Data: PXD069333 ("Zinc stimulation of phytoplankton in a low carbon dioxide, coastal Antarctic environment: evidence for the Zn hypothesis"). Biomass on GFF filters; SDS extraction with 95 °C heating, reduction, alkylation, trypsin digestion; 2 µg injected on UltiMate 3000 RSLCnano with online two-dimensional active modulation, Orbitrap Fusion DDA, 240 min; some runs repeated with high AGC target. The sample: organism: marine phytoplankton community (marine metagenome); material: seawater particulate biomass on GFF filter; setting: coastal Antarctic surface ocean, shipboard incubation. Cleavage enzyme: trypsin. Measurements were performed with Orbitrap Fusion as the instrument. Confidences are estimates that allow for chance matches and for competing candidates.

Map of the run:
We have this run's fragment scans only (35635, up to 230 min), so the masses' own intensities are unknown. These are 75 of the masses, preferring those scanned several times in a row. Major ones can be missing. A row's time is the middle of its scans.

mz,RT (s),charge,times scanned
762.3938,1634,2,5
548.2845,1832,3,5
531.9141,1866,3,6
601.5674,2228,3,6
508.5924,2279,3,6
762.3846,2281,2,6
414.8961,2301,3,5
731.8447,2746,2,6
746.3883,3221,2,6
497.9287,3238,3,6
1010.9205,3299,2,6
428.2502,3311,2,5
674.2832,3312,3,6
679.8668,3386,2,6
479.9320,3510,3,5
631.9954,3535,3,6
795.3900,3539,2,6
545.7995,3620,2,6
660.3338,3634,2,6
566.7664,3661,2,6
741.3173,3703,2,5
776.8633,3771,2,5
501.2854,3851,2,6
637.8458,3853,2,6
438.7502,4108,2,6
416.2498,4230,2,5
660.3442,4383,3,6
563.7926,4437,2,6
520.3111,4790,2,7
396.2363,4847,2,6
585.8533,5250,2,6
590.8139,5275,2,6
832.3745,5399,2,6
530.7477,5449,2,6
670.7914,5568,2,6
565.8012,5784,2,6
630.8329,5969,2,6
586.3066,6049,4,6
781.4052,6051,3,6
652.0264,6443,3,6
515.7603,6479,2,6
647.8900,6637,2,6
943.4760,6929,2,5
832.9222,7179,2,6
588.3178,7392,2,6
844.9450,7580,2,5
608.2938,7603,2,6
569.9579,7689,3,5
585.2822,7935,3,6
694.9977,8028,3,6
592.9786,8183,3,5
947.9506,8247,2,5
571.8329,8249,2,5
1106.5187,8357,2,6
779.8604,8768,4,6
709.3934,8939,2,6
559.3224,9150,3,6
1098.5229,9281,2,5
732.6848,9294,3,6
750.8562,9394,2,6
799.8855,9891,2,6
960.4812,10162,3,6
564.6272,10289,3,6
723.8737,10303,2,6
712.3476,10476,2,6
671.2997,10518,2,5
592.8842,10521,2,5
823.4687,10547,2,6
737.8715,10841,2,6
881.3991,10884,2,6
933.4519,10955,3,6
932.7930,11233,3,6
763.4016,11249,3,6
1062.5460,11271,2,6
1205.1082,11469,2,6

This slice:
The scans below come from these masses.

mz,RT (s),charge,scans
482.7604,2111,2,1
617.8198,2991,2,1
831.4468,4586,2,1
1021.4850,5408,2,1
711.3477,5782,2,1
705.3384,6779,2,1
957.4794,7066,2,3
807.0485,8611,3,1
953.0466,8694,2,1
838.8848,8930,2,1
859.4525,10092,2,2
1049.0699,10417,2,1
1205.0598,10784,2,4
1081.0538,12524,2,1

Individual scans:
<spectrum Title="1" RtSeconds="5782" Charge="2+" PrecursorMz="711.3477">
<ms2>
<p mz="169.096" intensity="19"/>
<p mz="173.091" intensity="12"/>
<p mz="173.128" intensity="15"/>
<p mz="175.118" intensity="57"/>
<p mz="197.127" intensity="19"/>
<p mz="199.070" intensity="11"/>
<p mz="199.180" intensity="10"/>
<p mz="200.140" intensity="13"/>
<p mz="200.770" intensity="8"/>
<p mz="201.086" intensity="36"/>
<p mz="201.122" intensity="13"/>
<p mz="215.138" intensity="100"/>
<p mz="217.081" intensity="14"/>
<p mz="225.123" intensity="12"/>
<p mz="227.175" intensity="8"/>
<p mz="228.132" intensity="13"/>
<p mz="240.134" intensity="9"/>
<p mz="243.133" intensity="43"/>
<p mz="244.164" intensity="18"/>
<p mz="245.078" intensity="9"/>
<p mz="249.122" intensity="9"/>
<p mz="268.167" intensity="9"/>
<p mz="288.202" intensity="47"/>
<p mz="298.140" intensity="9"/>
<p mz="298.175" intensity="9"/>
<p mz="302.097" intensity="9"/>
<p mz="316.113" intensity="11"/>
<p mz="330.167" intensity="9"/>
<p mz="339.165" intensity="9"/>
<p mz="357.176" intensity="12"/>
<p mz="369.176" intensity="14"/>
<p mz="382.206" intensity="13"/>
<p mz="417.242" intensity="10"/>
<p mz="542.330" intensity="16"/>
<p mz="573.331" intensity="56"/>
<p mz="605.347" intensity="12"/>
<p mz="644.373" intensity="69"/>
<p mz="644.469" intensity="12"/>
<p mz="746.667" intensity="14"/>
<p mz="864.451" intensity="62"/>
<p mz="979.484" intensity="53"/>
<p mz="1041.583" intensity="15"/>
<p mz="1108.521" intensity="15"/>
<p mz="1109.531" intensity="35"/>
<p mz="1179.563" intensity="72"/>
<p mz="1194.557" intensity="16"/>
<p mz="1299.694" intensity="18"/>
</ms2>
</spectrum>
Best hit: ELAEDGYAGVE(me)VR (favoured, 65%)
Annotation: {"a2": 215.138, "y11": 1179.563, "y6": 644.373, "y8": 864.451, "y1": 175.118, "y5": 573.331, "y9": 979.484, "b2": 243.133, "int(AE)": 201.086, "y10": 1108.521, "int(AGV)": 228.132, "b2-H2O": 225.123, "int(AE-CO)": 173.091, "int(AED)": 316.113, "y3": 417.242, "int(EDG)": 302.097}

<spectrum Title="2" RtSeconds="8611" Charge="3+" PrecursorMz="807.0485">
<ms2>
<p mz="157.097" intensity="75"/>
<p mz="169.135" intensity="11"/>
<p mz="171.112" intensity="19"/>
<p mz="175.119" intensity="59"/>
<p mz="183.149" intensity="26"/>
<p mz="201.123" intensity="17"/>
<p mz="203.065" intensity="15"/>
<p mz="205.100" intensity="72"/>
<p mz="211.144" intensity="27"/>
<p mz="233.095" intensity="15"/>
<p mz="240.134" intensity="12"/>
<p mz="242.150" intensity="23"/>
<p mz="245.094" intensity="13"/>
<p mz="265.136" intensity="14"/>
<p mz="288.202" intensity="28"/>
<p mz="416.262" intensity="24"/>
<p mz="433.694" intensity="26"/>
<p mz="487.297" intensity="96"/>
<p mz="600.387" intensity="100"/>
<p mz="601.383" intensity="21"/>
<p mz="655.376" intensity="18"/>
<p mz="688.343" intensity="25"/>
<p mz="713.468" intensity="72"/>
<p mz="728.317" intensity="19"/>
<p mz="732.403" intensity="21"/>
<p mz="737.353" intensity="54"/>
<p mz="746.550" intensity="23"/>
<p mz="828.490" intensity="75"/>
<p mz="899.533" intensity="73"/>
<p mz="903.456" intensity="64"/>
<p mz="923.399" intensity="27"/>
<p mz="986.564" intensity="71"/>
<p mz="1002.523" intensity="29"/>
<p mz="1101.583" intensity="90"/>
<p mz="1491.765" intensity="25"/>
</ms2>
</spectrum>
Best hit: TMPM(ox)HIADNAGYDSADLIAQLR (probable, 95%)
Annotation: {"y5": 600.387, "y4": 487.297, "y10": 1101.583, "y7": 828.490, "y8": 899.533, "y6": 713.468, "a2": 205.100, "y9": 986.564, "y17++": 903.456, "y1": 175.119, "y2": 288.202, "y13-NH3++": 688.343, "y3": 416.262, "int(QL)": 242.150, "int(DS)": 203.065, "b2": 233.095, "int(PM(ox))": 245.094}

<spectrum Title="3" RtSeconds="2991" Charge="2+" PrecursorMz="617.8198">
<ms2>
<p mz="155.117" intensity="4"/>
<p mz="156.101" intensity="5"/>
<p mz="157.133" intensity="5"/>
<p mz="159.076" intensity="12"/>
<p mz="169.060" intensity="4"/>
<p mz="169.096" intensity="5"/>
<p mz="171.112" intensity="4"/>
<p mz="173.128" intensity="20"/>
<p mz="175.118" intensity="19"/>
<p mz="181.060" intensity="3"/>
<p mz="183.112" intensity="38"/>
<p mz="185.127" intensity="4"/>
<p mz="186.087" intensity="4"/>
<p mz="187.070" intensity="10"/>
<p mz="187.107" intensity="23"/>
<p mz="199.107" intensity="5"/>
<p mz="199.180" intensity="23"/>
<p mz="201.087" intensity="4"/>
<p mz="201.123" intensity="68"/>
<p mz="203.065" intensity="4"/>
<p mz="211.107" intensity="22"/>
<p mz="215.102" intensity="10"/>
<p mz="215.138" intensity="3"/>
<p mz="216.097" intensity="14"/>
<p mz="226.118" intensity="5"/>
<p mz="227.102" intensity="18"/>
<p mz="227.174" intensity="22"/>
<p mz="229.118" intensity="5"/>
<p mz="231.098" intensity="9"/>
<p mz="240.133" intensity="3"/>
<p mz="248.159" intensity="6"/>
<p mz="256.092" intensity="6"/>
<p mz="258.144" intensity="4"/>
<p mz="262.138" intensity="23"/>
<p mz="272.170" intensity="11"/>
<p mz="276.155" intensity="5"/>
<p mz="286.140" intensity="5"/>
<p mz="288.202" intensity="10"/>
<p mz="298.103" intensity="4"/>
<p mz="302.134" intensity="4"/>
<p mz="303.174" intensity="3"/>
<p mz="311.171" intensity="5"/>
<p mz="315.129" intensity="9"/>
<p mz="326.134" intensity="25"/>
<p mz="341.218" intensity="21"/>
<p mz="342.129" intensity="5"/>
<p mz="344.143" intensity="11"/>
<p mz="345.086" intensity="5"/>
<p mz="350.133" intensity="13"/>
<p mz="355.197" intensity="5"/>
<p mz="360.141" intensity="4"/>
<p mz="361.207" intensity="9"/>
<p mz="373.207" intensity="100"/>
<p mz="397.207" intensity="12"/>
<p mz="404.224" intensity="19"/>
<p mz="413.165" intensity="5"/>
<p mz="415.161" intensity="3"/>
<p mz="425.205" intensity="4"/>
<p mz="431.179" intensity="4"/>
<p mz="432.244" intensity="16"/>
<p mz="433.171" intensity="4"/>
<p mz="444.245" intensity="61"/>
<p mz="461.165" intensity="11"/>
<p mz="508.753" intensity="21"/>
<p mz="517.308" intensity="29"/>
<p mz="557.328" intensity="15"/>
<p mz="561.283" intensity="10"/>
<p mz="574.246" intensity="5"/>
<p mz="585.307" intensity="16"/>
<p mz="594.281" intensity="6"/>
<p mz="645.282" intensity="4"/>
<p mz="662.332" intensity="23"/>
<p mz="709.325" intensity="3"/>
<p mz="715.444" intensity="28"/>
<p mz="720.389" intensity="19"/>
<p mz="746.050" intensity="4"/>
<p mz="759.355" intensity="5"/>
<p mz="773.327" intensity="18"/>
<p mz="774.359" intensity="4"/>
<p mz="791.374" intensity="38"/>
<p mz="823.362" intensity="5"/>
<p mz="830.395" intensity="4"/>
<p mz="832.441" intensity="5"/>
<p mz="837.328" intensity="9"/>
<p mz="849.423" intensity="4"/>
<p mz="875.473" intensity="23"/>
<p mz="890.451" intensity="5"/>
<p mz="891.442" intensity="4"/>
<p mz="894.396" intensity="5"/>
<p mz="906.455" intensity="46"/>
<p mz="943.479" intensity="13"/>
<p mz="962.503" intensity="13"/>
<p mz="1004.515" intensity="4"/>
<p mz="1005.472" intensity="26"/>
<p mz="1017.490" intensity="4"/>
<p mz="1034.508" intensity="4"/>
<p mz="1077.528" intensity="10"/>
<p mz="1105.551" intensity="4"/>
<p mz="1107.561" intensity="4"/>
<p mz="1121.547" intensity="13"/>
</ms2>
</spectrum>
Best hit: no reliable match

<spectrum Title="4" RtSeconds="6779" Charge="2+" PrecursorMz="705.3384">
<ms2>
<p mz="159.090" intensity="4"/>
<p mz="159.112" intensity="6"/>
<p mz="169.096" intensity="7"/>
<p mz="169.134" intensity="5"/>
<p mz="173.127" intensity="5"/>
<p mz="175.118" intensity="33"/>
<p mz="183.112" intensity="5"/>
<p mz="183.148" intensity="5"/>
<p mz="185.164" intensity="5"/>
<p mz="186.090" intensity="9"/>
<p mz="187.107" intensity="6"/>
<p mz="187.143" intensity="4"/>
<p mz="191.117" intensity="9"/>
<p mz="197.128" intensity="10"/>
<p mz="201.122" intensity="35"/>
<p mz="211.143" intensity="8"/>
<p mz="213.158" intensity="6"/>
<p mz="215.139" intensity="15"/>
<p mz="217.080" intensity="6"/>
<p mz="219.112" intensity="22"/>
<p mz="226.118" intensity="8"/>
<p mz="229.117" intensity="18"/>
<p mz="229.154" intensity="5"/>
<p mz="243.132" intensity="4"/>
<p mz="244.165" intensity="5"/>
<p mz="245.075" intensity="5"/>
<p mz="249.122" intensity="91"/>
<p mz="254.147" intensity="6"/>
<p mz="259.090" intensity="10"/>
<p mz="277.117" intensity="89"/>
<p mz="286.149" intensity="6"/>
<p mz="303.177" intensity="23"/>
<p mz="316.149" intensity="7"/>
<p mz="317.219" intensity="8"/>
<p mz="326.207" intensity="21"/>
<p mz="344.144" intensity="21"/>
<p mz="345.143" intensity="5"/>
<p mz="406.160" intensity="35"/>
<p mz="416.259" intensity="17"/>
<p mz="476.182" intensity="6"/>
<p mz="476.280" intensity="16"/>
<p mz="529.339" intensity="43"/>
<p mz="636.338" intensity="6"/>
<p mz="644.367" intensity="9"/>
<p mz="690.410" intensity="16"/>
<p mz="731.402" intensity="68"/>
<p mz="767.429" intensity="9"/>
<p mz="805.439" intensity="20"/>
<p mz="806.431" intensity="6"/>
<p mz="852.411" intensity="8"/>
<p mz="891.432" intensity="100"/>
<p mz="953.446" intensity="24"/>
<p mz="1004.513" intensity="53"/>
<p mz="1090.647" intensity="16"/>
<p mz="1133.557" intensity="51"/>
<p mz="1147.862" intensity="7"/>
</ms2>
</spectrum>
Best hit: FEELC(cam)SDLIQR (secure, 99%)
Annotation: {"y7": 891.432, "a2": 249.122, "b2": 277.117, "y6": 731.402, "y8": 1004.513, "y9": 1133.557, "y4": 529.339, "b3": 406.160, "int(DL-CO)": 201.122, "y1": 175.118, "y2": 303.177, "int(DL)": 229.117, "y3": 416.259, "int(EL-CO)": 215.139, "int(EE)": 259.090, "y5": 644.367, "int(SDL)": 316.149, "int(LC(cam)SD)": 476.182, "y2-NH3": 286.149, "int(EL)": 243.132}

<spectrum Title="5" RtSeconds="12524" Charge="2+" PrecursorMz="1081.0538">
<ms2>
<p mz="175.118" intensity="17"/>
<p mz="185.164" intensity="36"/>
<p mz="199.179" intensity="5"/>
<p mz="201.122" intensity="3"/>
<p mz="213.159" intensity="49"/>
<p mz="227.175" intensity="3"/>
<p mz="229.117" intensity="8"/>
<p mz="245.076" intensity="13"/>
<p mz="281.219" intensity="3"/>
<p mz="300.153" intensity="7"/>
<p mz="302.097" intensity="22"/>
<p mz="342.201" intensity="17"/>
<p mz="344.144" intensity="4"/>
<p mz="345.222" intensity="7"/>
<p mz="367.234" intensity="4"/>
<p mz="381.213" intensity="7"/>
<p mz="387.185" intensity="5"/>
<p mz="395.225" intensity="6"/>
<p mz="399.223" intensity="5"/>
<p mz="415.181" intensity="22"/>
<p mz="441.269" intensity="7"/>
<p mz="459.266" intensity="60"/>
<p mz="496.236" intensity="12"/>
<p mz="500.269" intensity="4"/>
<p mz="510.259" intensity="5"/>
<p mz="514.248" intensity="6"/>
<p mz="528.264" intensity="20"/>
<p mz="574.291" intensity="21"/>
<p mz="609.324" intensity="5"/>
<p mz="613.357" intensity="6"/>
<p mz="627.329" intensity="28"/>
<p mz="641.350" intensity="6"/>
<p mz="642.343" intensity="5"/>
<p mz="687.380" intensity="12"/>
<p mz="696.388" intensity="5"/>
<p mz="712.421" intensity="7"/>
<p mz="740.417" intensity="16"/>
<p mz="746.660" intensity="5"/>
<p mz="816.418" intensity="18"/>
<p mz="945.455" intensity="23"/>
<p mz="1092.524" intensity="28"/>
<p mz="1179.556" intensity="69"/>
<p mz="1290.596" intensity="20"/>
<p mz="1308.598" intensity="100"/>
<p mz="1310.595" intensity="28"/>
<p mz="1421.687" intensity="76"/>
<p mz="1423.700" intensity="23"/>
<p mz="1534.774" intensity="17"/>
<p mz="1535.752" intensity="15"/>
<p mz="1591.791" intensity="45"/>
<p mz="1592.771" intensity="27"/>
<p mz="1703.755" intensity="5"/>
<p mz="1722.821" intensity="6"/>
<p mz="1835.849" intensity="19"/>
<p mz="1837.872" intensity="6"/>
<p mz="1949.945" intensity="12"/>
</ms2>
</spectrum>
Best hit: VLLDEGLIESFEELDNGLR (secure, 99%)
Annotation: {"y11": 1308.598, "y12": 1421.687, "y10": 1179.556, "y4": 459.266, "b2": 213.159, "y14": 1591.791, "a2": 185.164, "b6": 627.329, "y9": 1092.524, "y8": 945.455, "int(LDEG)": 415.181, "int(DEG)": 302.097, "y5": 574.291, "y11-H2O": 1290.596, "y16": 1835.849, "y7": 816.418, "y13": 1534.774, "y1": 175.118, "int(LLD)": 342.201, "b7": 740.417, "int(DE)": 245.076, "y6": 687.380, "int(LD)": 229.117, "y3": 345.222, "int(EGL)": 300.153, "a7": 712.421, "b4": 441.269, "b6-H2O": 609.324, "int(LL-CO)": 199.179, "int(LL)": 227.175, "int(LD-CO)": 201.122}

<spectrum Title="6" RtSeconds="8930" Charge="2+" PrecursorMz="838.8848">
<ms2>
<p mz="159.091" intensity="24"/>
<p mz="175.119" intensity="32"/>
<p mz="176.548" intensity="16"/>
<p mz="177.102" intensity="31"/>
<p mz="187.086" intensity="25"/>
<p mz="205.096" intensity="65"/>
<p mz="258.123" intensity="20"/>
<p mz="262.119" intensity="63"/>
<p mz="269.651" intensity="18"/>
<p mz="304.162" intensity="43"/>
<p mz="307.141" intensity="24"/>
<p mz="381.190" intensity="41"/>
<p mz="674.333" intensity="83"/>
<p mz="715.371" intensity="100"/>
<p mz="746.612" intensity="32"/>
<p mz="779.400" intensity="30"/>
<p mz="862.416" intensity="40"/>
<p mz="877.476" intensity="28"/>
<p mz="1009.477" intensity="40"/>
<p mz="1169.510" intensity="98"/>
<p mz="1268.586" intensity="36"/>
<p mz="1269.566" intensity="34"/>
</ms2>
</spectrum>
Best hit: none found

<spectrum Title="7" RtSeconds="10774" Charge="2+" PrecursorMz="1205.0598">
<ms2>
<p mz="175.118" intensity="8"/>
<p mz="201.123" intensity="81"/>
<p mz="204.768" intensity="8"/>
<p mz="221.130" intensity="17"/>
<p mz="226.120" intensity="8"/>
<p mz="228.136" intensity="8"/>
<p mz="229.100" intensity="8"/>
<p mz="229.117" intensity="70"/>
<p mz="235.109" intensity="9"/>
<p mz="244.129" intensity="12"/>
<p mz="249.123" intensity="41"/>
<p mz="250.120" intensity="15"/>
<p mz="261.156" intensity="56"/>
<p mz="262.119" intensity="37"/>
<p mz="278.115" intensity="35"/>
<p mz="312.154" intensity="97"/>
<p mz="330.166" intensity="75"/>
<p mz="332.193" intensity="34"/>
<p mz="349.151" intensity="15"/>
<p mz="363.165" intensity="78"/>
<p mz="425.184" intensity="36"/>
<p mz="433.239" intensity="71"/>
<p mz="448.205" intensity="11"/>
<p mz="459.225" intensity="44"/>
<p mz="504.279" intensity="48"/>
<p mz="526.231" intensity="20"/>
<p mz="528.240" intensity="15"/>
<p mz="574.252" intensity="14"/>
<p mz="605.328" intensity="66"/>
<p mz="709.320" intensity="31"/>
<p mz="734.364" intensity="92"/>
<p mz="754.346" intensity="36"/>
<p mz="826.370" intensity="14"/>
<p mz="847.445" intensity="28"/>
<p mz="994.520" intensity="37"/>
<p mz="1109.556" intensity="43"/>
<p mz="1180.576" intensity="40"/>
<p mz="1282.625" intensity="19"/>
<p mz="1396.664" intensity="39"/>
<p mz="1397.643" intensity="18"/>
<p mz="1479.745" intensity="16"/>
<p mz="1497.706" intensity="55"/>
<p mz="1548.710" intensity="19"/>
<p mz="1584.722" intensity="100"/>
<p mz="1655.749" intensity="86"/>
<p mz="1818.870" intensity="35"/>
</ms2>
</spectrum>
Best hit: DITFNYASTDTADFVE(me)TATANK (outside chance, 30%)
Annotation: {"y15": 1584.722, "b3-H2O": 312.154, "y16": 1655.749, "a2": 201.123, "int(TFN)": 363.165, "b3": 330.166, "y4": 433.239, "b2": 229.117, "y6": 605.328, "y2": 261.156, "y14": 1497.706, "y5": 504.279, "b4-H2O": 459.225, "y10": 1109.556, "int(TF)": 249.123, "y11": 1180.576, "y13": 1396.664, "int(FN)": 262.119, "y9": 994.520, "b6": 754.346, "int(FNY)": 425.184, "y17": 1818.870, "int(NY)": 278.115, "y3": 332.193, "y8": 847.445, "int(TFNY)": 526.231, "int(TF-CO)": 221.130, "int(NYA)": 349.151, "int(NY-CO)": 250.120, "b5-NH3": 574.252, "y2-NH3": 244.129, "int(YA)": 235.109}

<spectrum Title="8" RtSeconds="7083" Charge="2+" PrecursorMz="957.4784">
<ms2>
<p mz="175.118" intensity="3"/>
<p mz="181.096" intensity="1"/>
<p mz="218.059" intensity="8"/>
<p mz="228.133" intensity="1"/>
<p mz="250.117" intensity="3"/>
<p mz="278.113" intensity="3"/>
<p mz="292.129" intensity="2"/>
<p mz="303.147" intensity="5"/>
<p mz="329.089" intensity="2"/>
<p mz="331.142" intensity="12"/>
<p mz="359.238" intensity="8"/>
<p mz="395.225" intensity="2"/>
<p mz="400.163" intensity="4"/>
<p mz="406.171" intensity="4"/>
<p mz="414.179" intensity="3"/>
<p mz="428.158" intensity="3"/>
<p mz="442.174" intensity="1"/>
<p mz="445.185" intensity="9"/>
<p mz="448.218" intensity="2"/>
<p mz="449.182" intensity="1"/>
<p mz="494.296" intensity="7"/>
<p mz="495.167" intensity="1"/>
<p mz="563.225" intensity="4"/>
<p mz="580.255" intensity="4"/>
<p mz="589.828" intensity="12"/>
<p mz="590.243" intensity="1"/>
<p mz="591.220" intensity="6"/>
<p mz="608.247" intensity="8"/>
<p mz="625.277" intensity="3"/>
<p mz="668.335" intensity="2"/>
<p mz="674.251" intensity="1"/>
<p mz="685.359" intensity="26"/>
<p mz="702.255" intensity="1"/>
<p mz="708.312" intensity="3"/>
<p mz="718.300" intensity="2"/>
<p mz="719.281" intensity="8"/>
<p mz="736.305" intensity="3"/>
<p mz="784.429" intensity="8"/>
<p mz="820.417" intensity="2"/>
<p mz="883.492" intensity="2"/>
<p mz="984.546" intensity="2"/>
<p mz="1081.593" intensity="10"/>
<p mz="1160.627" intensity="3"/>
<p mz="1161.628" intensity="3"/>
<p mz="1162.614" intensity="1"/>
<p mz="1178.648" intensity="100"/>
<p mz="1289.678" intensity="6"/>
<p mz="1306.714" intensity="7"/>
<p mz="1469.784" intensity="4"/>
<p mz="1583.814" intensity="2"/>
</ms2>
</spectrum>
Best hit: C(cam)GINYQPPTVVPGGDLAR (secure, 99%)
Annotation: {"y12": 1178.648, "y7": 685.359, "y12++": 589.828, "b3": 331.142, "y11": 1081.593, "b4": 445.185, "y3": 359.238, "b5": 608.247, "b6-NH3": 719.281, "y8": 784.429, "b2": 218.059, "int(PPTVV)": 494.296, "y13": 1306.714, "y13-NH3": 1289.678, "b5-NH3": 591.220, "a3": 303.147, "int(NYQ)": 406.171, "a5": 580.255, "b4-NH3": 428.158, "int(NY)": 278.113, "b6": 736.305, "y12-NH3": 1161.628, "y12-H2O": 1160.627, "y1": 175.118, "a6": 708.312, "int(NY-CO)": 250.117, "y10": 984.546, "b6-H2O": 718.300, "y15": 1583.814, "int(GINY)": 448.218, "int(PPTV)": 395.225, "int(YQ)": 292.129, "y9": 883.492, "y7-NH3": 668.335, "b5-H2O": 590.243, "int(IN)": 228.133}

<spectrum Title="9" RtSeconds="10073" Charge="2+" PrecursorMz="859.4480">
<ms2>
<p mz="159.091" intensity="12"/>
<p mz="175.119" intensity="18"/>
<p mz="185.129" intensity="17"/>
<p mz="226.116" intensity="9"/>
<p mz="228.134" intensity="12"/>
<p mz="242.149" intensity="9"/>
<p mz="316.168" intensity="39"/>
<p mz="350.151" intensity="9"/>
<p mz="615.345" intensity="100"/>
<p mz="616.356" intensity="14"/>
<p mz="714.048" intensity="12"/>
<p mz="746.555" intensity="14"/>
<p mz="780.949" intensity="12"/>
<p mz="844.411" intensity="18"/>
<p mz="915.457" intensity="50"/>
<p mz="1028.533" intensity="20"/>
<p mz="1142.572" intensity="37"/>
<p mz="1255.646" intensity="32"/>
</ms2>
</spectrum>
Best hit: LAMFLNLANDPTIER (secure, 99%)
Annotation: {"y5": 615.345, "y8": 915.457, "b3": 316.168, "y10": 1142.572, "y11": 1255.646, "y9": 1028.533, "y7": 844.411, "y1": 175.119, "b2": 185.129, "int(LN)": 228.134, "int(AMF)": 350.151}

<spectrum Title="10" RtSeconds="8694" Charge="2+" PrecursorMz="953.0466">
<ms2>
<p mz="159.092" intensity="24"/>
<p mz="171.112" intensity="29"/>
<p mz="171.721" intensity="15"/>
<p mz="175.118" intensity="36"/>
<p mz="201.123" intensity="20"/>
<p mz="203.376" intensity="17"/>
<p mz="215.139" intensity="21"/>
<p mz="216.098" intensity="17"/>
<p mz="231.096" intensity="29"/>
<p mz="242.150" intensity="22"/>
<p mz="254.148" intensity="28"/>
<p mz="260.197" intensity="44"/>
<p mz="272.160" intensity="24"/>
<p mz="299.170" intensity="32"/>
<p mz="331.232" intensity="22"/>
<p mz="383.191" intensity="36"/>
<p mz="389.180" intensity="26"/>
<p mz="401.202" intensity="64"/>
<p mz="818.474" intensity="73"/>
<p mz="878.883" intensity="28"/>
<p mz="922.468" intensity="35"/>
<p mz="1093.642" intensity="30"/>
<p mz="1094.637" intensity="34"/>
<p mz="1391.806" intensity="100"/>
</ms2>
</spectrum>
Best hit: AVTELGLQFKPYQVALK (secure, 99%)
Annotation: {"y12": 1391.806, "y7": 818.474, "b4": 401.202, "y2": 260.197, "b4-H2O": 383.191, "y9 isotope": 1094.637, "int(GLQ)": 299.170, "y9": 1093.642, "b2": 171.112, "int(TE)": 231.096, "b3-H2O": 254.148, "int(PYQ)": 389.180, "b3": 272.160, "int(LQ)": 242.150, "y3": 331.232, "int(VT)": 201.123}

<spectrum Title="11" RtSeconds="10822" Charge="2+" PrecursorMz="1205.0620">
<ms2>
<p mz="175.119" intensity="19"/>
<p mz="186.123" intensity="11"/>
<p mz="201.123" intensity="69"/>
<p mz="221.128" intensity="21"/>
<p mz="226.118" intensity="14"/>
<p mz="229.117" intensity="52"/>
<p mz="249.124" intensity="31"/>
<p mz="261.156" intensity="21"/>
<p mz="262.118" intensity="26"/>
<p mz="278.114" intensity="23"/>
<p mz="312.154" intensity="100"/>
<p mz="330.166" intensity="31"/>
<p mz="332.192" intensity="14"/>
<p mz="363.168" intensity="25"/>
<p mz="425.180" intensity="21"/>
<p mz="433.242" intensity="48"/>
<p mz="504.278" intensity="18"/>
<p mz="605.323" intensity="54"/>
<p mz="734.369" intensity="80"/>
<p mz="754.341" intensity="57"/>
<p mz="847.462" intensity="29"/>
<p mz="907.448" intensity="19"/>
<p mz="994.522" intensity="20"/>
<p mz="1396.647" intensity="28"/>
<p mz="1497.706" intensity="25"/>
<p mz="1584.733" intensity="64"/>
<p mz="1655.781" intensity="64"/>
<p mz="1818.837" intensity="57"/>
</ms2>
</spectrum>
Best hit: DITFNYASTDTADFVE(me)TATANK (outside chance, 15%) or DITFNYASTD(me)TADFVETATANK (outside chance, 10%) or DITFNYASTDTAD(me)FVETATANK (outside chance, 10%)
Annotation for the first candidate: {"b3-H2O": 312.154, "a2": 201.123, "y15": 1584.733, "y16": 1655.781, "b6": 754.341, "y17": 1818.837, "y6": 605.323, "b2": 229.117, "y4": 433.242, "b3": 330.166, "int(TF)": 249.124, "y8": 847.462, "y13": 1396.647, "int(FN)": 262.118, "int(TFN)": 363.168, "y14": 1497.706, "int(NY)": 278.114, "int(TF-CO)": 221.128, "y2": 261.156, "int(FNY)": 425.180, "y9": 994.522, "y5": 504.278, "y3": 332.192}

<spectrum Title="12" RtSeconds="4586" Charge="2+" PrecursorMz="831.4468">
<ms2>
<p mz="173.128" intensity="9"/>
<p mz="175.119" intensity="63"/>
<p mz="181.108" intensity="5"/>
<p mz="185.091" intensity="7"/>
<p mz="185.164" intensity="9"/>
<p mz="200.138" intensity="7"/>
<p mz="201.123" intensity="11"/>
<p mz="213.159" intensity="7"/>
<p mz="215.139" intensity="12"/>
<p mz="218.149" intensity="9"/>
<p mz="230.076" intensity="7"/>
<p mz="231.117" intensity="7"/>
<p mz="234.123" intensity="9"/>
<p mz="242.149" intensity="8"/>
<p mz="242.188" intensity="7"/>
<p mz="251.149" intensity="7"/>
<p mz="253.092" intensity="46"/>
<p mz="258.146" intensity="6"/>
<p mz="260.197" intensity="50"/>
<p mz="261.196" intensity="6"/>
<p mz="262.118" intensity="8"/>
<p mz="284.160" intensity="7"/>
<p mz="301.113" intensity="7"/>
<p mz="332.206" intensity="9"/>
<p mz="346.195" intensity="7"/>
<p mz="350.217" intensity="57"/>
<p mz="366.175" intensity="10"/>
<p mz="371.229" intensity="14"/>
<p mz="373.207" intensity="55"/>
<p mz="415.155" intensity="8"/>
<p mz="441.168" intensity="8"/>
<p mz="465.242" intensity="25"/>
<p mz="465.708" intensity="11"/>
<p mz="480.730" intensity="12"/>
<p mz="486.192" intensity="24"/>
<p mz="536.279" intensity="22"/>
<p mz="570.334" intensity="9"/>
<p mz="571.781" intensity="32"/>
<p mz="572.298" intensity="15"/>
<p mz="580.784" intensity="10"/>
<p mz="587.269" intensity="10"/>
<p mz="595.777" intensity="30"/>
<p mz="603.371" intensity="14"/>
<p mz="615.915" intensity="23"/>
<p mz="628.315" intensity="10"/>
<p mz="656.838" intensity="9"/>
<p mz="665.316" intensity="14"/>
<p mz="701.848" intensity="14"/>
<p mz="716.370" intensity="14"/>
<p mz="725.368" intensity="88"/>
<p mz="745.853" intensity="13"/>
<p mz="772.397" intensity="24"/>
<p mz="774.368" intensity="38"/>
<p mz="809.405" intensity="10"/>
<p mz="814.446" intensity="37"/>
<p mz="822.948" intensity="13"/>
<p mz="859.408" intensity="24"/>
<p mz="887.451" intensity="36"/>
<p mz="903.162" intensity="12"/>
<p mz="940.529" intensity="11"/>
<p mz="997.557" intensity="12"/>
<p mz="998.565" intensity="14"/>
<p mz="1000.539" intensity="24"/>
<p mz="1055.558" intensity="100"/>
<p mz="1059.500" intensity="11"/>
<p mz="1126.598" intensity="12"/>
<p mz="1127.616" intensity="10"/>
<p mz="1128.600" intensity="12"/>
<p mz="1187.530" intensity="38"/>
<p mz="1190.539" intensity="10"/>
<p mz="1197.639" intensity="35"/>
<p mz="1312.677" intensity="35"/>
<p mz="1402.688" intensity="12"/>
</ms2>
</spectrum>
Best hit: VLHDAEGHTVTIELK (secure, 99%)
Annotation: {"y13++": 725.368, "b3": 350.217, "y2": 260.197, "y11": 1197.639, "y12": 1312.677, "b11-H2O++": 571.781, "b4": 465.242, "b8": 859.408, "b5": 536.279, "y13-H2O++": 716.370, "y5": 603.371, "b13++": 701.848, "y9 isotope": 998.565, "y3-H2O": 371.229, "b6": 665.316, "y9": 997.557, "y10": 1126.598, "b13": 1402.688, "b9++": 480.730, "y8": 940.529, "b10": 1059.500, "int(LHD)": 366.175, "b12-H2O++": 628.315, "b11++": 580.784, "b3-H2O": 332.206, "a2": 185.164, "y12++": 656.838, "b2": 213.159}

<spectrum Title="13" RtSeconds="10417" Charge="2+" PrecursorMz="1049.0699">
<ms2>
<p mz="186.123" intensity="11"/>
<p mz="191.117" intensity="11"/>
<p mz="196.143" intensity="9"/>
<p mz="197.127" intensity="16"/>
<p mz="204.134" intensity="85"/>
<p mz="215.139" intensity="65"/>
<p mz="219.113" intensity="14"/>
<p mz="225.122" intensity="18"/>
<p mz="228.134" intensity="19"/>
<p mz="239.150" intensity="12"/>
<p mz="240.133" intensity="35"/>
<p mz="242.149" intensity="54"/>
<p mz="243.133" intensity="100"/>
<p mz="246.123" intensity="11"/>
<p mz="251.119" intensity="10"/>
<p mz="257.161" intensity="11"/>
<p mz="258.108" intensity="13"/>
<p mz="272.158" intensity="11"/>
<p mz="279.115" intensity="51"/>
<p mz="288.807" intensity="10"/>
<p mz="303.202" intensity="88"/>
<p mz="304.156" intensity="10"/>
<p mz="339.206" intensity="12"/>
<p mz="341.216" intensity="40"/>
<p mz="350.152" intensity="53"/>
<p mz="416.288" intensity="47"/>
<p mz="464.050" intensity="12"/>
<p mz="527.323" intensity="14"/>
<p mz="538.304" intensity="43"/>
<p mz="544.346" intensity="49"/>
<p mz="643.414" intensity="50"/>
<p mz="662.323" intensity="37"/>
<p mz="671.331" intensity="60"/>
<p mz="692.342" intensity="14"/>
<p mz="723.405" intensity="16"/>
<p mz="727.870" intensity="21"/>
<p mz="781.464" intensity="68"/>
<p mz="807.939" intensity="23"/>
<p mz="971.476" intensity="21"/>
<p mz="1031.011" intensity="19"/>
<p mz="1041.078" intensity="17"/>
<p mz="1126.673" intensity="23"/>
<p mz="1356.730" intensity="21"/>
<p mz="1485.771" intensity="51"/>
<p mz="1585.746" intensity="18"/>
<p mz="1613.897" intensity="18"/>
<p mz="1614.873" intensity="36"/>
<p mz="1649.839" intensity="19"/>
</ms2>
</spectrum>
Best hit: EILQKEDDLQEIVQLVGK (secure, 99%)
Annotation: {"b2": 243.133, "y3": 303.202, "y2": 204.134, "a2": 215.139, "b11++": 671.331, "int(LQ)": 242.149, "y13": 1485.771, "y6": 643.414, "y5": 544.346, "y4": 416.288, "int(IVQ)": 341.216, "b11-H2O++": 662.323, "y10": 1126.673, "b8": 971.476, "y12": 1356.730, "b12++": 727.870, "int(VQ)": 228.134, "b2-H2O": 225.122, "y14": 1613.897, "b6-H2O": 723.405, "y5-NH3": 527.323, "int(QE)": 258.108, "y2-H2O": 186.123, "int(QK)": 257.161}

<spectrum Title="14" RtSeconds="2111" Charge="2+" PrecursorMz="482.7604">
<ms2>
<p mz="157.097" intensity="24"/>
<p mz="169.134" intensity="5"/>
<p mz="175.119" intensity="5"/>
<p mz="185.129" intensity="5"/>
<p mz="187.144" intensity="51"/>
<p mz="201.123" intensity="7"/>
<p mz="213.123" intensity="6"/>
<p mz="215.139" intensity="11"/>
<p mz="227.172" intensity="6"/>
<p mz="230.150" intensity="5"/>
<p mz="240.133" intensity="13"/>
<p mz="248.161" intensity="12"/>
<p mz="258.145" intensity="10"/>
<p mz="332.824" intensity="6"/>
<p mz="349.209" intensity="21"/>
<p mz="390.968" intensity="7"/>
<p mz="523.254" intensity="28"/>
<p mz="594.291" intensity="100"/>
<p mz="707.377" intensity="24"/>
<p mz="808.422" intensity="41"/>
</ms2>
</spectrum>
Best hit: GVTIAC(pam)TTK (probable, 90%)
Annotation: {"y5": 594.291, "int(TI-CO)": 187.144, "y7": 808.422, "y4": 523.254, "b2": 157.097, "y6": 707.377, "y3": 349.209, "b3-H2O": 240.133, "y2": 248.161, "int(TI)": 215.139, "b3": 258.145, "int(VT)": 201.123, "a3": 230.150, "int(IA)": 185.129}

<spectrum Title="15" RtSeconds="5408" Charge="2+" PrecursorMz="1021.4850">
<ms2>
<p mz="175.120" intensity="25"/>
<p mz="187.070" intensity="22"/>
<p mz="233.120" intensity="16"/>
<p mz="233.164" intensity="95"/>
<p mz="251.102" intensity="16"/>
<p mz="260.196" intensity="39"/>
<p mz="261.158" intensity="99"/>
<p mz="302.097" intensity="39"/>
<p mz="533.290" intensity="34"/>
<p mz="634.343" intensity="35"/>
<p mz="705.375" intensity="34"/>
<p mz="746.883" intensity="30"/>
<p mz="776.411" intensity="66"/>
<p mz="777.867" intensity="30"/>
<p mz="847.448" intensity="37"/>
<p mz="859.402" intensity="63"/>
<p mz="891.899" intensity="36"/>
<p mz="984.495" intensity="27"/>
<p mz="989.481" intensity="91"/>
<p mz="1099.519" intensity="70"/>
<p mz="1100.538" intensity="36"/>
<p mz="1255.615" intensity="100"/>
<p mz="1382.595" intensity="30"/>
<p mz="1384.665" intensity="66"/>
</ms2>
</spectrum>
Best hit: FLYSM(ox)EGVN(deam)HAAATSGEIK (probable, 90%)
Annotation: {"y13": 1255.615, "b2": 261.158, "a2": 233.164, "parent-CH4SO++": 989.481, "y11": 1099.519, "y14": 1384.665, "y8": 776.411, "y2": 260.196, "y9": 847.448, "y6": 634.343, "y7": 705.375, "y5": 533.290, "y10": 984.495, "int(EG)": 187.070, "int(YS)": 251.102}

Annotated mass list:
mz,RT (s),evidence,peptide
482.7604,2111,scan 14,GVTIAC(pam)TTK
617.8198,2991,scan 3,unassigned
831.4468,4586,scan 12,VLHDAEGHTVTIELK
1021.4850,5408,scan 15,FLYSM(ox)EGVN(deam)HAAATSGEIK
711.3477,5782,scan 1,ELAEDGYAGVE(me)VR (uncertain)
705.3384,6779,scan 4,FEELC(cam)SDLIQR
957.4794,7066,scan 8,C(cam)GINYQPPTVVPGGDLAR
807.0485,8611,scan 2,TMPM(ox)HIADNAGYDSADLIAQLR
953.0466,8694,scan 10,AVTELGLQFKPYQVALK
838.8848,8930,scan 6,unassigned
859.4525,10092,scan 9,LAMFLNLANDPTIER
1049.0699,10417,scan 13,EILQKEDDLQEIVQLVGK
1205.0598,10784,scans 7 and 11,DITFNYASTDTADFVE(me)TATANK (only a guess)
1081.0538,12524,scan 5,VLLDEGLIESFEELDNGLR